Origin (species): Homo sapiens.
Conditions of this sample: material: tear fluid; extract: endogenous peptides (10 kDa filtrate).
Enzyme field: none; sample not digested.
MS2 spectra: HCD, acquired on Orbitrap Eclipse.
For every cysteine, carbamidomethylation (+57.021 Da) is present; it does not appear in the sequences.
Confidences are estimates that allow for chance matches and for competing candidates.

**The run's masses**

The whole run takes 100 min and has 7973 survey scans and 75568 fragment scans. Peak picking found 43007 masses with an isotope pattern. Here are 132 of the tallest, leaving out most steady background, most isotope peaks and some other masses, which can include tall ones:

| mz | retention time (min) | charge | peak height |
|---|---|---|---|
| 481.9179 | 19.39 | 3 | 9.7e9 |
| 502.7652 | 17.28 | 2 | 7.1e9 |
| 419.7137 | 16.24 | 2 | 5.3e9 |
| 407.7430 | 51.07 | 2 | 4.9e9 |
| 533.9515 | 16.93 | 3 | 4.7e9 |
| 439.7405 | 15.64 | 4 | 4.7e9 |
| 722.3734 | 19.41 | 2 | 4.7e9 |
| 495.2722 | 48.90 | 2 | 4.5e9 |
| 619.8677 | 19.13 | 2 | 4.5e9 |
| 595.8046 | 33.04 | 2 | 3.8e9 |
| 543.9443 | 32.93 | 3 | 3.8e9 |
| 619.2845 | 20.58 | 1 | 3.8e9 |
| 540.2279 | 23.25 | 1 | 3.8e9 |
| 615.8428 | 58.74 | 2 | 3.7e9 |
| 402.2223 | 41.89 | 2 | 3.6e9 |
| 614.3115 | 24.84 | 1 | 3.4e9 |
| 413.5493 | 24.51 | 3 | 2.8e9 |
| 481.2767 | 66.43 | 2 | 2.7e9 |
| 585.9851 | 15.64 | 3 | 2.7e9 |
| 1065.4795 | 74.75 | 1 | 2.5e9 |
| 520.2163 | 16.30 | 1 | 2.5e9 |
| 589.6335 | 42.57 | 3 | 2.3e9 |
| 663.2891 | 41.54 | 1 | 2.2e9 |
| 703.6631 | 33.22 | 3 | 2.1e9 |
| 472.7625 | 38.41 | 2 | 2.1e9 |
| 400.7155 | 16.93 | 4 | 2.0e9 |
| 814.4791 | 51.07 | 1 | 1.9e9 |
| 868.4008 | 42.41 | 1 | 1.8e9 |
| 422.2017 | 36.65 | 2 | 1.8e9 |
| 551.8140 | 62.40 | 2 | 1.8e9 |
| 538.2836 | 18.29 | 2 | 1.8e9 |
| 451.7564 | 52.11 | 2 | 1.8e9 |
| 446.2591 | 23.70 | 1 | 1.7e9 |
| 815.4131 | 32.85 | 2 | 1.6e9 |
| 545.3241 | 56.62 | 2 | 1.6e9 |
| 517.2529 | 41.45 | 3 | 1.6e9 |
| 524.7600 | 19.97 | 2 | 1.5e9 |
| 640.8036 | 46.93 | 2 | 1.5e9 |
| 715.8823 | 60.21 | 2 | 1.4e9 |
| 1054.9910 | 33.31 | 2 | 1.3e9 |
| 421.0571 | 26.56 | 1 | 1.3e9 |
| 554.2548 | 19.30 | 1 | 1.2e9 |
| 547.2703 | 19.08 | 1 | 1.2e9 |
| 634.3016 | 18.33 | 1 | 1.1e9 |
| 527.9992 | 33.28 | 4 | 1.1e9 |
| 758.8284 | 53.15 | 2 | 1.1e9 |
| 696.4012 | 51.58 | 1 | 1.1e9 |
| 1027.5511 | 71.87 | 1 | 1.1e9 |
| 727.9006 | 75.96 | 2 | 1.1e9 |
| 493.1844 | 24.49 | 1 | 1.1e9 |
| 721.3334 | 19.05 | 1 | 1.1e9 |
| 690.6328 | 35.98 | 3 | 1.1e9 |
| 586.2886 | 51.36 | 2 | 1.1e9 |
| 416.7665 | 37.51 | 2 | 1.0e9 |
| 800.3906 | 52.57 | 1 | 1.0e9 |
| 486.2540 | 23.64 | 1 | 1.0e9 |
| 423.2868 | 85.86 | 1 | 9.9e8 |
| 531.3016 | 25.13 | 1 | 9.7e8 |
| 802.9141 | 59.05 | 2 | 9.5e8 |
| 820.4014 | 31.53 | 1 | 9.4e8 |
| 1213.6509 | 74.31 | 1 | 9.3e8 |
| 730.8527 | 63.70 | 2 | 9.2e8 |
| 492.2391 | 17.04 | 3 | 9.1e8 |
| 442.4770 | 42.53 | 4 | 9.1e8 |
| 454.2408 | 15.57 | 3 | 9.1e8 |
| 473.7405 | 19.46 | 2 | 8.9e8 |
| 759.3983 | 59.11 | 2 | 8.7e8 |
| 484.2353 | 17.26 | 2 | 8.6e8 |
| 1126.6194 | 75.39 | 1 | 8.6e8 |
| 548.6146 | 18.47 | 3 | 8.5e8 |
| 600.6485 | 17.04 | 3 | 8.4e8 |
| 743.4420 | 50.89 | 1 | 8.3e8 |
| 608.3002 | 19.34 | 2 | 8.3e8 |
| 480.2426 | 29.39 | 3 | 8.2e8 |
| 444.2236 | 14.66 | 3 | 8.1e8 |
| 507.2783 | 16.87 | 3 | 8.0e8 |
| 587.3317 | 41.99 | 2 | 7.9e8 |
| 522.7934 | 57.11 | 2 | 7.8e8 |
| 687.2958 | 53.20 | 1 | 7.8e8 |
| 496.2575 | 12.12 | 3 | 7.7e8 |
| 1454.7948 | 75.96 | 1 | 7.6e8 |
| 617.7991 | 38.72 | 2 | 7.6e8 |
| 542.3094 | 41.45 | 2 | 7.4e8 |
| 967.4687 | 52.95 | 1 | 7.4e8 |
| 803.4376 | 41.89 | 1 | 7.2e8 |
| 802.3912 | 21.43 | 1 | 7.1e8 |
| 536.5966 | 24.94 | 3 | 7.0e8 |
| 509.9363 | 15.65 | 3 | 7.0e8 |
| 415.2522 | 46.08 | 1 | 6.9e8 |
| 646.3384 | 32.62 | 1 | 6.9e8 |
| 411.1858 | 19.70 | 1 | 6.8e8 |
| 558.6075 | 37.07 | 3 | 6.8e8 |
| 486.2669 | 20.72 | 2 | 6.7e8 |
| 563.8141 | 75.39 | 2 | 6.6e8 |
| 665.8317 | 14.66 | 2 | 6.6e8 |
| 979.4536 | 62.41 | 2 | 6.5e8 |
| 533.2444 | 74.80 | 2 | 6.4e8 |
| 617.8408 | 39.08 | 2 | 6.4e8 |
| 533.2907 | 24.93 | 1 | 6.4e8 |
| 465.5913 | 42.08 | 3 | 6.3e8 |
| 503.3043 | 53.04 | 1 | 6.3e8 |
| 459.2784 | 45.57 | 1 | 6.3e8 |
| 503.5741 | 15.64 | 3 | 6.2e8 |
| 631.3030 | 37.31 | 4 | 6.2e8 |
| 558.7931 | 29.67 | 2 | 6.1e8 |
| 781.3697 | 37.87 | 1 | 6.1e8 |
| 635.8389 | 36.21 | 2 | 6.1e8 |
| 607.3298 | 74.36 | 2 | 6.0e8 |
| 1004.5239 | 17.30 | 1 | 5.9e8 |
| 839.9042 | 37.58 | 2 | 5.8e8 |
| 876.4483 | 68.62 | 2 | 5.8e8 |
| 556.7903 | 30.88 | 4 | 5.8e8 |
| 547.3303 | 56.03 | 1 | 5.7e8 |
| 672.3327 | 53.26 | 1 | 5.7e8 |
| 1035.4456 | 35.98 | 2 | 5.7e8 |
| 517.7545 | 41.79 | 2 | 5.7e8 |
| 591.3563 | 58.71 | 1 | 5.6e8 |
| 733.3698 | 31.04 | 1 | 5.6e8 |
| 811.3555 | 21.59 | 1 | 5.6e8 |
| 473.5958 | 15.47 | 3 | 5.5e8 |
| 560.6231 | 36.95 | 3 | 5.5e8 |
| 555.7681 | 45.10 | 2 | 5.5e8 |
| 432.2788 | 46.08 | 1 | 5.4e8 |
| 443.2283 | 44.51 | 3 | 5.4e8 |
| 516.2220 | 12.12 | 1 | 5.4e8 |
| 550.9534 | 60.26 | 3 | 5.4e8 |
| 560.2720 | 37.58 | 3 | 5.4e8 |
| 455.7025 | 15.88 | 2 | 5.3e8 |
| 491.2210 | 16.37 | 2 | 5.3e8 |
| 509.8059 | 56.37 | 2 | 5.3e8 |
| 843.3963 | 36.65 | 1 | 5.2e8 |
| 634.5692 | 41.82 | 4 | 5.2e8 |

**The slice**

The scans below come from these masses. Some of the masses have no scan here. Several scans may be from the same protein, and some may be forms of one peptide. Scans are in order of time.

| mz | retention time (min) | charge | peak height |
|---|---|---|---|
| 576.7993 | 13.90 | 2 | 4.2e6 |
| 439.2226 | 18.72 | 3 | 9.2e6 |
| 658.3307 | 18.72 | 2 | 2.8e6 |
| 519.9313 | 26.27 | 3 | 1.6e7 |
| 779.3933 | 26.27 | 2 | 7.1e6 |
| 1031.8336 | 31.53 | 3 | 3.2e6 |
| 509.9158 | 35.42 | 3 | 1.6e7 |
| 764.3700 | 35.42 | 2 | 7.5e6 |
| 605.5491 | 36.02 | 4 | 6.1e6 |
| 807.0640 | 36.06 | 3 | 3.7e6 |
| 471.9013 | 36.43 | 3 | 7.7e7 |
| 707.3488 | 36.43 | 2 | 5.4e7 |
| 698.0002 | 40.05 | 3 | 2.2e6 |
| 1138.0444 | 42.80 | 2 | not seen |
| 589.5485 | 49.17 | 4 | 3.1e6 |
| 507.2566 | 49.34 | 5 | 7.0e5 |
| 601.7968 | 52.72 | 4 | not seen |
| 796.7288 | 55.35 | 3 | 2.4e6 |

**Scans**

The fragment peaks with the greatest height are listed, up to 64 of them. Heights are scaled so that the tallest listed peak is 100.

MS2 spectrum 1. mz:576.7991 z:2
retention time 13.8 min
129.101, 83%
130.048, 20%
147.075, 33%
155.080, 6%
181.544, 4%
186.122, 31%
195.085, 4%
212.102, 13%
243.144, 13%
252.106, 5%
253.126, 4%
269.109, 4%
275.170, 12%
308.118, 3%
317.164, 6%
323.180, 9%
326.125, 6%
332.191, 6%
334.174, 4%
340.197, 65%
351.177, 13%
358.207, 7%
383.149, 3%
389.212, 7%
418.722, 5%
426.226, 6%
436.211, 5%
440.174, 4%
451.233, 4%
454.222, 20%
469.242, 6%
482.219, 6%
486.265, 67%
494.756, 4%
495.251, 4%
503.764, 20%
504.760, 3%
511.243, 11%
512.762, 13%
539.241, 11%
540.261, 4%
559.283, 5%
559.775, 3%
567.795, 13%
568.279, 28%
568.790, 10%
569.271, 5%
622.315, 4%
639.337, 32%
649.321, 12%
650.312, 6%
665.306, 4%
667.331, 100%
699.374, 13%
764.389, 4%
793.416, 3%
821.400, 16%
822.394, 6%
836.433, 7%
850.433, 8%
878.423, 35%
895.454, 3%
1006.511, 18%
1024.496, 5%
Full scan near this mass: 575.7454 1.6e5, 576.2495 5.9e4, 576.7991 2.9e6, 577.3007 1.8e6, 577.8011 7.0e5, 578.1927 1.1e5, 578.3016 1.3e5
Peptide: KGMHGGVPGGKQ
ID confidence: 99%
Annotated peaks: 147.075 (y1), 275.170 (y2), 332.191 (y3), 389.212 (y4), 486.265 (y5), 699.374 (y8), 836.433 (y9), 418.722 (y9++), 1024.496 (y11), 186.122 (b2), 317.164 (b3), 454.222 (b4), 511.243 (b5), 667.331 (b7), 334.174 (b7++), 764.389 (b8), 821.400 (b9), 878.423 (b10), 1006.511 (b11), 503.764 (b11++), 130.048 (y1-NH3), 469.242 (y5-NH3), 436.211 (b4-H2O), 649.321 (b7-H2O), 650.312 (b7-NH3), 494.756 (b11-H2O++), 495.251 (b11-NH3++), 426.226 (a4), 639.337 (a7), 793.416 (a9), 850.433 (a10), 567.795 (parent-H2O++), 568.279 (parent-NH3++), 155.080 (internal PG), 195.085 (internal HG), 212.102 (internal PGG), 243.144 (internal GGK), 252.106 (internal HGG), 326.125 (internal GMH), 340.197 (internal PGGK), 351.177 (internal HGGV), 383.149 (internal GMHG)

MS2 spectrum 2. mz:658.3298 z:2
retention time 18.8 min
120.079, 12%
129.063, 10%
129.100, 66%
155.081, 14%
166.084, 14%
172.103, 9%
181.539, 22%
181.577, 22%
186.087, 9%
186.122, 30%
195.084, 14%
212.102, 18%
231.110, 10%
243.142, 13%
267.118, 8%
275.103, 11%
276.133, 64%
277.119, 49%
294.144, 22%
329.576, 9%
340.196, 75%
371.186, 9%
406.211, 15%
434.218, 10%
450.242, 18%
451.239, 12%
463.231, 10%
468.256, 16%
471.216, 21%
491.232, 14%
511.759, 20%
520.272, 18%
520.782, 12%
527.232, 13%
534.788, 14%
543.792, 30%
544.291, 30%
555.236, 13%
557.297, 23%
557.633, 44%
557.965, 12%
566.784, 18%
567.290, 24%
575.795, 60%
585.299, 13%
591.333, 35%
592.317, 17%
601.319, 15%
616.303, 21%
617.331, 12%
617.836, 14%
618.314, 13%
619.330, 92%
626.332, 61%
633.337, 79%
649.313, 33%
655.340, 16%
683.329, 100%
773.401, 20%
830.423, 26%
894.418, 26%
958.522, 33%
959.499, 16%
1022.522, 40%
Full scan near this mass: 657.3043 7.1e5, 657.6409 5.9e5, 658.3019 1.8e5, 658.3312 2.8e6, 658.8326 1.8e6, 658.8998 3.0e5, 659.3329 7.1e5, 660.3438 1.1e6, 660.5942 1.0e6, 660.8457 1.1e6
Peptide: KGM(+15.99)HGGVPGGKQF
ID confidence: 99%
Annotated peaks: 166.084 (y1), 294.144 (y2), 633.337 (y6), 186.122 (b2), 527.232 (b5), 683.329 (b7), 894.418 (b10), 1022.522 (b11), 511.759 (b11++), 575.795 (b12++), 276.133 (y2-H2O), 277.119 (y2-NH3), 616.303 (y6-NH3), 619.330 (b7-CH4SO), 773.401 (b9-CH4SO), 830.423 (b10-CH4SO), 958.522 (b11-CH4SO), 566.784 (b12-H2O++), 567.290 (b12-NH3++), 626.332 (parent-CH4SO++), 649.313 (parent-H2O++), 212.102 (internal PGG), 243.142 (internal GGK), 340.196 (internal PGGK), 468.256 (internal PGGKQ), 120.079 (Imm-F)

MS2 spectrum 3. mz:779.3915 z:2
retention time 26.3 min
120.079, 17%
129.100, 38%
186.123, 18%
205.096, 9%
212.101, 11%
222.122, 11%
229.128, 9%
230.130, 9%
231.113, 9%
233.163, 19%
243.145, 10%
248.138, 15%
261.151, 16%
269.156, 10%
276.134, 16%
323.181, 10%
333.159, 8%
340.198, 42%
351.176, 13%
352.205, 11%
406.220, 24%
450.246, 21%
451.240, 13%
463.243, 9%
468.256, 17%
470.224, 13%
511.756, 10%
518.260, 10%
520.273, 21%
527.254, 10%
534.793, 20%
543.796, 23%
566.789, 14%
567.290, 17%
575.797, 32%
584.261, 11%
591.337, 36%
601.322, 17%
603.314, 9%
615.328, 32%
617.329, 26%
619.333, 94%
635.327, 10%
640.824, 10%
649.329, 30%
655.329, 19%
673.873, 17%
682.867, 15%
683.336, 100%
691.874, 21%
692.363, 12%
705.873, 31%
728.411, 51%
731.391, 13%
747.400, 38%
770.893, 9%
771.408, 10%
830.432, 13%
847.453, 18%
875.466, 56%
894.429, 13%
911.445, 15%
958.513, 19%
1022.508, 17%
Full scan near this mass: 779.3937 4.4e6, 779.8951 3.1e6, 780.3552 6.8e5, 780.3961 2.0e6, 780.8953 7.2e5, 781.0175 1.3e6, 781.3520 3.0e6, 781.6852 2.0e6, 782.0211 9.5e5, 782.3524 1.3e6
Against scan 2, the neutral mass is about 242.12 Da heavier. Recurring here: scan 2's b2, b7, b10, b11, b11++ and b12++. Moved by the same mass: that scan's y6 to 875.466 (y8 here).
Peptide: KGM(+15.99)HGGVPGGKQFIE
ID confidence: 99%
Annotated peaks: 875.466 (y8), 186.123 (b2), 333.159 (b3), 470.224 (b4), 584.261 (b6), 683.336 (b7), 894.429 (b10), 1022.508 (b11), 511.756 (b11++), 575.797 (b12++), 649.329 (b13++), 705.873 (b14++), 518.260 (y4-H2O), 406.220 (b4-CH4SO), 463.243 (b5-CH4SO), 619.333 (b7-CH4SO), 830.432 (b10-CH4SO), 566.789 (b12-H2O++), 567.290 (b12-NH3++), 640.824 (b13-NH3++), 747.400 (parent-CH4SO++), 770.893 (parent-NH3++), 243.145 (internal GGK), 340.198 (internal PGGK), 351.176 (internal HGGV), 468.256 (internal PGGKQ), 615.328 (internal PGGKQF), 120.079 (Imm-F)

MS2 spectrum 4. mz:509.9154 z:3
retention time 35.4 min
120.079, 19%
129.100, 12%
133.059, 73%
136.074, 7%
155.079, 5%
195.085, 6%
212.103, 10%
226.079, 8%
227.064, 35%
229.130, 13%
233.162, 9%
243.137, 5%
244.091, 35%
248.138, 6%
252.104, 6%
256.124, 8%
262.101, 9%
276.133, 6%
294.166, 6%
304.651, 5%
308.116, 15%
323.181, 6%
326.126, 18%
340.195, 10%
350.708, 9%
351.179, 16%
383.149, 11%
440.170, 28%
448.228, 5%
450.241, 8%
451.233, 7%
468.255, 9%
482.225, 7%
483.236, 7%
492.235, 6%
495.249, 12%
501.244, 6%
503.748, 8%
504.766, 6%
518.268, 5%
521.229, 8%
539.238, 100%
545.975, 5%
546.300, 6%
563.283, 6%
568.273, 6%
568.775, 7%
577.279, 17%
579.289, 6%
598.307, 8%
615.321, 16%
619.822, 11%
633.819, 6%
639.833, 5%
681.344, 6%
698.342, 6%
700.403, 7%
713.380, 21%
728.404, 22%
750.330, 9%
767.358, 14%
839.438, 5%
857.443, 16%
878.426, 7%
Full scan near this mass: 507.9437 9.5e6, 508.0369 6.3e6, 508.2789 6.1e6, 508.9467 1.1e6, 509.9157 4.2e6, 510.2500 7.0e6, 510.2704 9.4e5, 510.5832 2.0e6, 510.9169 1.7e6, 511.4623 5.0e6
Peptide: GMHGGVPGGKQFIEN
ID confidence: 99%
Annotated peaks: 133.059 (y1), 262.101 (y2), 495.249 (y9++), 326.126 (b3), 383.149 (b4), 440.170 (b5), 539.238 (b6), 750.330 (b9), 878.426 (b10), 503.748 (b11++), 577.279 (b12++), 633.819 (b13++), 698.342 (b14++), 244.091 (y2-H2O), 308.116 (b3-H2O), 521.229 (b6-H2O), 568.273 (b12-H2O++), 568.775 (b12-NH3++), 155.079 (internal PG), 195.085 (internal HG), 212.103 (internal PGG), 248.138 (internal QF-CO), 276.133 (internal QF), 340.195 (internal PGGK), 468.255 (internal PGGKQ), 615.321 (internal PGGKQF), 120.079 (Imm-F)

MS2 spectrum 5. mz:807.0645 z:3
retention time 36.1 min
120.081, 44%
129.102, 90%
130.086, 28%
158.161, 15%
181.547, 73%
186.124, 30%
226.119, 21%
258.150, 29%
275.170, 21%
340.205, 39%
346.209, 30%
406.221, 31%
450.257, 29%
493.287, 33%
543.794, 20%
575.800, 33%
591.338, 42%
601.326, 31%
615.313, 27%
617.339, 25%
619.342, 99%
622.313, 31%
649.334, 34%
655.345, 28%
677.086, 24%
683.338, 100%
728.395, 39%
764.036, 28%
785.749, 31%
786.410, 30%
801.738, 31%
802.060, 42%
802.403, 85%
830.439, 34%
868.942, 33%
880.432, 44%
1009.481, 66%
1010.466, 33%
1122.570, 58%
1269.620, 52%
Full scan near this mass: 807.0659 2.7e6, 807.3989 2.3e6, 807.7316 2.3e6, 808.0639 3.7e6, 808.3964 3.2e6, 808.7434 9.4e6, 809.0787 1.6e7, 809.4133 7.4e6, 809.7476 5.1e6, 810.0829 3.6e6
Against scan 3, this peptide measures about 861.40 Da heavier. Recurring here: that scan's b2, b7, b12++ and b13++.
Peptide: KGM(+15.99)HGGVPGGKQFIENGSEFAQK
ID confidence: 90%
Annotated peaks: 275.170 (y2), 346.209 (y3), 493.287 (y4), 622.313 (y5), 880.432 (y8), 1009.481 (y9), 1122.570 (y10), 1269.620 (y11), 868.942 (y16++), 186.124 (b2), 683.338 (b7), 575.800 (b12++), 649.334 (b13++), 129.102 (y1-H2O), 130.086 (y1-NH3), 258.150 (y2-NH3), 406.221 (b4-CH4SO), 830.439 (b10-CH4SO), 120.081 (Imm-F)

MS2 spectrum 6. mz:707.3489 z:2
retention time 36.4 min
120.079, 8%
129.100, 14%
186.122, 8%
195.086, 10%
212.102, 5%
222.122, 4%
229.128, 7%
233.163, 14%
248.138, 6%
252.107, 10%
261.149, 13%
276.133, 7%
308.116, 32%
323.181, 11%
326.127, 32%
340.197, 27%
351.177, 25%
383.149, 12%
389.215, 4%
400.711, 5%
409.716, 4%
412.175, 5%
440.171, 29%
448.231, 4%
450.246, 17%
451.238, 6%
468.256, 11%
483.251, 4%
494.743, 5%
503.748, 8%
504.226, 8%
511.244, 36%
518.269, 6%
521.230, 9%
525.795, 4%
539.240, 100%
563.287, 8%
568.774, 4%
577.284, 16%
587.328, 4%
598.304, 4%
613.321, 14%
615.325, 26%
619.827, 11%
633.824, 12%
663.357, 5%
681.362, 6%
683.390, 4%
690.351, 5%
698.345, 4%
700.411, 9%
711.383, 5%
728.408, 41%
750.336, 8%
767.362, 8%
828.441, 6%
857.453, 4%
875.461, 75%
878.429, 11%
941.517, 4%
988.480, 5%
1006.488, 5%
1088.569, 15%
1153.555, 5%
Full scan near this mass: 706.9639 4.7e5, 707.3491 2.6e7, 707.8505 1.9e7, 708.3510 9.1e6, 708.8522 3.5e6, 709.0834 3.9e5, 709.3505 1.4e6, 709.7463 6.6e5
Relative to scan 4, the neutral mass is about 114.04 Da lighter. Recurring here: that scan's b4, b5, b6, b9, b10, b11++, b12++ and b13++.
Peptide: GMHGGVPGGKQFIE
ID confidence: 99%
Annotated peaks: 875.461 (y8), 1088.569 (y11), 613.321 (y12++), 326.127 (b3), 383.149 (b4), 440.171 (b5), 539.240 (b6), 750.336 (b9), 878.429 (b10), 1006.488 (b11), 503.748 (b11++), 1153.555 (b12), 577.284 (b12++), 633.824 (b13++), 857.453 (y8-H2O), 308.116 (b3-H2O), 521.230 (b6-H2O), 988.480 (b11-H2O), 494.743 (b11-H2O++), 568.774 (b12-NH3++), 412.175 (a5), 511.244 (a6), 698.345 (parent-H2O++), 186.122 (internal GK), 195.086 (internal HG), 212.102 (internal PGG), 248.138 (internal QF-CO), 252.107 (internal HGG), 276.133 (internal QF), 340.197 (internal PGGK), 351.177 (internal HGGV), 468.256 (internal PGGKQ), 615.325 (internal PGGKQF), 120.079 (Imm-F)

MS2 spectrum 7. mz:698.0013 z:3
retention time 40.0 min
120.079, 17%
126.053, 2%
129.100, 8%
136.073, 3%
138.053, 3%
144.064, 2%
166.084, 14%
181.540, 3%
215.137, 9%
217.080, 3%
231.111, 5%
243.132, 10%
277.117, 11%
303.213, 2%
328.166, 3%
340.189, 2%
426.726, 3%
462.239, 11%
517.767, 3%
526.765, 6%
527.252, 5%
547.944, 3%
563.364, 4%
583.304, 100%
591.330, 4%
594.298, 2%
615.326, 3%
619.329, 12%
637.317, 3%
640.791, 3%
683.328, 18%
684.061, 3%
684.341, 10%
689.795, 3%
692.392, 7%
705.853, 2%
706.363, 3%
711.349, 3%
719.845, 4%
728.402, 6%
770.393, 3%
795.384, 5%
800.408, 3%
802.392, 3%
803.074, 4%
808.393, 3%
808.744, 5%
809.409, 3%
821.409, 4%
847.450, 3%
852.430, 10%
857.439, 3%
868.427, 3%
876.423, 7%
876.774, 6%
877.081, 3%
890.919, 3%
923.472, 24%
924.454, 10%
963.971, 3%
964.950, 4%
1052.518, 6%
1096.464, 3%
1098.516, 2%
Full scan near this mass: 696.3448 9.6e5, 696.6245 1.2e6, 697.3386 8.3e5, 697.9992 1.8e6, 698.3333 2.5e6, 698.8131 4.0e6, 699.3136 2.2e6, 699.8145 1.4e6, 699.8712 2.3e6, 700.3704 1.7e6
Against scan 2, this peptide measures about 776.34 Da heavier. The peaks in common include that scan's b7 and y1. Moved by the same mass, divided by the ion's charge: scan 2's b12++ to 963.971 (b19++ here).
Peptide: KGM(+15.99)HGGVPGGKQFIENGSEF
ID confidence: 60%
Annotated peaks: 166.084 (y1), 683.328 (b7), 770.393 (b15++), 963.971 (b19++), 277.117 (y2-H2O), 619.329 (b7-CH4SO), 876.423 (b10-H2O), 890.919 (b18-NH3++), 120.079 (Imm-F)

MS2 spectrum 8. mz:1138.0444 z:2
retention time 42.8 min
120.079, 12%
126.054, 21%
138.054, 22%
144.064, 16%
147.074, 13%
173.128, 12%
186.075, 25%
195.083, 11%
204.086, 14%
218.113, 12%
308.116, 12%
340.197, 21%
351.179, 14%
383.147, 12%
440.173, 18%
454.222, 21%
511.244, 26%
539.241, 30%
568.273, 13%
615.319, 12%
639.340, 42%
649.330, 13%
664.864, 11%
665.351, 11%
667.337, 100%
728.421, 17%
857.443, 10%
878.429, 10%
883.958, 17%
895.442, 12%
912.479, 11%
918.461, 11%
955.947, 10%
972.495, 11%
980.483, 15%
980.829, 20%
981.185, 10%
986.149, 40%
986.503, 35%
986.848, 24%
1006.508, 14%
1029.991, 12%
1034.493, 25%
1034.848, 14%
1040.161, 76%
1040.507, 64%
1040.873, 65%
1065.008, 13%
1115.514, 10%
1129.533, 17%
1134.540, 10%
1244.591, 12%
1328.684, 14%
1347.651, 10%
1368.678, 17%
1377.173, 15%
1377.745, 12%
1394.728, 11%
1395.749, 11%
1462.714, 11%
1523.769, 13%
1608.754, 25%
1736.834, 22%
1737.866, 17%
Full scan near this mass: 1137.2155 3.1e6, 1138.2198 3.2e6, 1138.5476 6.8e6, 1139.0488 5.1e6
Relative to scan 1, this peptide measures about 1122.49 Da heavier. Recurring here: scan 1's b4, b5, b7, b10, b11 and y1. Shifted by that mass, divided by the ion's charge: scan 1's b11++ to 1065.008 (b21++ here), y5 to 1608.754 (y15 here).
Peptide: KGMHGGVPGGKQFIENGSEFAQ
ID confidence: 99%
Annotated peaks: 147.074 (y1), 218.113 (y2), 1608.754 (y15), 454.222 (b4), 511.244 (b5), 568.273 (b6), 667.337 (b7), 878.429 (b10), 1006.508 (b11), 1394.728 (b14), 1523.769 (b15), 955.947 (b19++), 1065.008 (b21++), 649.330 (b7-H2O), 639.340 (a7), 1129.533 (parent-NH3++), 340.197 (internal PGGK), 383.147 (internal GMHG), 615.319 (internal PGGKQF), 120.079 (Imm-F)

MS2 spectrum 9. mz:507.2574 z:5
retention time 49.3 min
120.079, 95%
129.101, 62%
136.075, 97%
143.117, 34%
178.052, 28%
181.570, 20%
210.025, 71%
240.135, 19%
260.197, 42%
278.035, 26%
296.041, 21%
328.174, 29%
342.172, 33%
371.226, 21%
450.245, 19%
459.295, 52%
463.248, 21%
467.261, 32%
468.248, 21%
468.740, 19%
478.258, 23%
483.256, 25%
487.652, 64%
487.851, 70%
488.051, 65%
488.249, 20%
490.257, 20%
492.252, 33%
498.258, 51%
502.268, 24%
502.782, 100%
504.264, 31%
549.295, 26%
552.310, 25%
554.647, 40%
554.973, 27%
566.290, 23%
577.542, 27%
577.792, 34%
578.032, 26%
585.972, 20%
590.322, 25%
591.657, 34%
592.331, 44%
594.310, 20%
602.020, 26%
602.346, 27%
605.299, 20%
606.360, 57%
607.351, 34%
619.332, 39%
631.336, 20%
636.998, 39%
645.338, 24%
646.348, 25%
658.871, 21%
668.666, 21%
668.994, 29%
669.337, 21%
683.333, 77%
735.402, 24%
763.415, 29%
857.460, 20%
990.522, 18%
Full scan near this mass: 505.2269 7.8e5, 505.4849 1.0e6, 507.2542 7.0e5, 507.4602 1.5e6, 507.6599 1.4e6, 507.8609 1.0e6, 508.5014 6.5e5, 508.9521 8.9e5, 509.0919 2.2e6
Relative to scan 5, this peptide measures about 113.08 Da heavier. Recurring here: scan 5's b7. Moved by the same mass: scan 5's y3 to 459.295 (y4 here), y4 to 606.360 (y5 here), y5 to 735.402 (y6 here).
Peptide: KGM(+15.99)HGGVPGGKQFIENGSEFAQKL
ID confidence: 90%
Annotated peaks: 260.197 (y2), 459.295 (y4), 606.360 (y5), 735.402 (y6), 669.337 (y19+++), 683.333 (b7), 342.172 (b7++), 371.226 (y3-NH3), 488.249 (y9-H2O++), 619.332 (b7-CH4SO), 120.079 (Imm-F)

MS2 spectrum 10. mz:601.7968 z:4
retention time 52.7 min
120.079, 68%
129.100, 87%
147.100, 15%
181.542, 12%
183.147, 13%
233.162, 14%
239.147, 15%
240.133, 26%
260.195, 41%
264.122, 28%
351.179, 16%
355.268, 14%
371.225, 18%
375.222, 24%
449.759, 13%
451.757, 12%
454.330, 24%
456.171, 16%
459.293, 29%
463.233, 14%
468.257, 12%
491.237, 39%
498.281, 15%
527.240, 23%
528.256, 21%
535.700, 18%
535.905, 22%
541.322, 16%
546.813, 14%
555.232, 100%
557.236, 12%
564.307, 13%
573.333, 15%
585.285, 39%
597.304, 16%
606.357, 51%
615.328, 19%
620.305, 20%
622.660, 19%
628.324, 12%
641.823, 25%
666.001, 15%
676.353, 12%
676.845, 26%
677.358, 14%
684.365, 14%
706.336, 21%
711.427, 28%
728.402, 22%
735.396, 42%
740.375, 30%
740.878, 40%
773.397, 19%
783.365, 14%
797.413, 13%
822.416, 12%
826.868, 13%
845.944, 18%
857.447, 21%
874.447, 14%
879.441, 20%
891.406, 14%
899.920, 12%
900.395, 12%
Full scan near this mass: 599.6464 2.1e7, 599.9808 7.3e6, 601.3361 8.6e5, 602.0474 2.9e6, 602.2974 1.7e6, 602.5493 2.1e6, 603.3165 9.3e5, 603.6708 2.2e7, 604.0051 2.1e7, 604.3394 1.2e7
Against scan 9, this peptide measures about 128.09 Da lighter. Shared peaks include that scan's y2, y4, y5 and y6. Moved by the same mass: that scan's b7 to 555.232 (b6 here).
Peptide: GM(+15.99)HGGVPGGKQFIENGSEFAQKL
ID confidence: 98%
Annotated peaks: 260.195 (y2), 459.293 (y4), 606.357 (y5), 735.396 (y6), 879.441 (y8), 456.171 (b5), 555.232 (b6), 585.285 (b12++), 641.823 (b13++), 706.336 (b14++), 528.256 (b16+++), 899.920 (b18++), 371.225 (y3-NH3), 491.237 (b6-CH4SO), 783.365 (b16-NH3++), 826.868 (b17-NH3++), 891.406 (b18-NH3++), 527.240 (a6), 597.304 (parent-H2O++++), 351.179 (internal HGGV), 468.257 (internal PGGKQ), 615.328 (internal PGGKQF), 120.079 (Imm-F)

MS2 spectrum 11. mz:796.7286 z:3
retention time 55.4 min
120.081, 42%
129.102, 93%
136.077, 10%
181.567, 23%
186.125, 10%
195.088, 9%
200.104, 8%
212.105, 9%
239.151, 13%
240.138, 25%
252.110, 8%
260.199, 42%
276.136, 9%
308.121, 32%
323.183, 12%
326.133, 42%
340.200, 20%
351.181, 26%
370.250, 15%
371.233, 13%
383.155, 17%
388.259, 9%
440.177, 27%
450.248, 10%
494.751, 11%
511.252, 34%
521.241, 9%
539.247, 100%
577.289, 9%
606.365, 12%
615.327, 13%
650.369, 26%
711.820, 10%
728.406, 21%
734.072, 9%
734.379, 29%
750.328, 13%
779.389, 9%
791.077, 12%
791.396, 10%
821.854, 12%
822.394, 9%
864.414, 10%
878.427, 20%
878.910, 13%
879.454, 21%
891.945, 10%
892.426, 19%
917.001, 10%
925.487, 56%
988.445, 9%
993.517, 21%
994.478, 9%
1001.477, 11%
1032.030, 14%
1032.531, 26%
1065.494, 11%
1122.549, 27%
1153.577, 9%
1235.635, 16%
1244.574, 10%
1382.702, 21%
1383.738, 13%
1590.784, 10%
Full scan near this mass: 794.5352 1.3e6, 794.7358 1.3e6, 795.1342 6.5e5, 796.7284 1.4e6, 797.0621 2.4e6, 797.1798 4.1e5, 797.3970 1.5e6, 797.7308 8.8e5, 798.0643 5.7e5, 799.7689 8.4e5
Against scan 10, this peptide measures about 15.99 Da lighter. The peaks in common include scan 10's y2, y5 and y8. Moved by the same mass, divided by the ion's charge: scan 10's b5 to 440.177, b6 to 539.247, b12++ to 577.289.
Peptide: GMHGGVPGGKQFIENGSEFAQKL
ID confidence: 99%
Annotated peaks: 260.199 (y2), 388.259 (y3), 606.365 (y5), 879.454 (y8), 993.517 (y9), 1122.549 (y10), 1235.635 (y11), 1382.702 (y12), 925.487 (y17++), 1032.030 (y20++), 326.133 (b3), 383.155 (b4), 440.177 (b5), 539.247 (b6), 750.328 (b9), 878.427 (b10), 1153.577 (b12), 577.289 (b12++), 370.250 (y3-H2O), 371.233 (y3-NH3), 308.121 (b3-H2O), 521.241 (b6-H2O), 494.751 (b11-H2O++), 511.252 (a6), 791.077 (parent-NH3+++), 186.125 (internal GK), 195.088 (internal HG), 200.104 (internal AQ), 212.105 (internal PGG), 252.110 (internal HGG), 276.136 (internal QF), 340.200 (internal PGGK), 351.181 (internal HGGV), 615.327 (internal PGGKQF), 120.081 (Imm-F), 1032.531 (y20++ isotope)

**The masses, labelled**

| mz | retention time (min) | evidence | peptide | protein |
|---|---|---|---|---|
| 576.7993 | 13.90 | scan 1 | KGMHGGVPGGKQ | LACRT |
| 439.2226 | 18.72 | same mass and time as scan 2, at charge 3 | KGM(+15.99)HGGVPGGKQF | LACRT |
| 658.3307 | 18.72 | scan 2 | KGM(+15.99)HGGVPGGKQF | LACRT |
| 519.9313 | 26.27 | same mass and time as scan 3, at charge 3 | KGM(+15.99)HGGVPGGKQFIE | LACRT |
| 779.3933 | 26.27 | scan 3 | KGM(+15.99)HGGVPGGKQFIE | LACRT |
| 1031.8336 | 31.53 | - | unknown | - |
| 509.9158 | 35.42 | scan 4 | GMHGGVPGGKQFIEN | LACRT |
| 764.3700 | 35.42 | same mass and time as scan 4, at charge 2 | GMHGGVPGGKQFIEN | LACRT |
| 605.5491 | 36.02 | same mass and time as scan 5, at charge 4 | KGM(+15.99)HGGVPGGKQFIENGSEFAQK | LACRT |
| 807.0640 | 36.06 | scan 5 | KGM(+15.99)HGGVPGGKQFIENGSEFAQK | LACRT |
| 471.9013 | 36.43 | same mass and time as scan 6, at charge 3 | GMHGGVPGGKQFIE | LACRT |
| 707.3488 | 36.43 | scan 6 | GMHGGVPGGKQFIE | LACRT |
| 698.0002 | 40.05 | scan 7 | KGM(+15.99)HGGVPGGKQFIENGSEF (uncertain) | LACRT, if the peptide is right |
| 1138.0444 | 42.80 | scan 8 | KGMHGGVPGGKQFIENGSEFAQ | LACRT |
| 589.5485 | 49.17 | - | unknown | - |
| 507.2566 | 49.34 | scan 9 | KGM(+15.99)HGGVPGGKQFIENGSEFAQKL | LACRT |
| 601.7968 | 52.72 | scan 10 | GM(+15.99)HGGVPGGKQFIENGSEFAQKL | LACRT |
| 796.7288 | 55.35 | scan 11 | GMHGGVPGGKQFIENGSEFAQKL | LACRT |

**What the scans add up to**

- Scans 1, 2, 3, 4, 5, 6, 8, 9, 10 and 11: 9 peptides of Extracellular glycoprotein lacritin (LACRT, Q9GZZ8). These scans cover residues 104-127 of its 138 residues. Scan 7 may belong here too.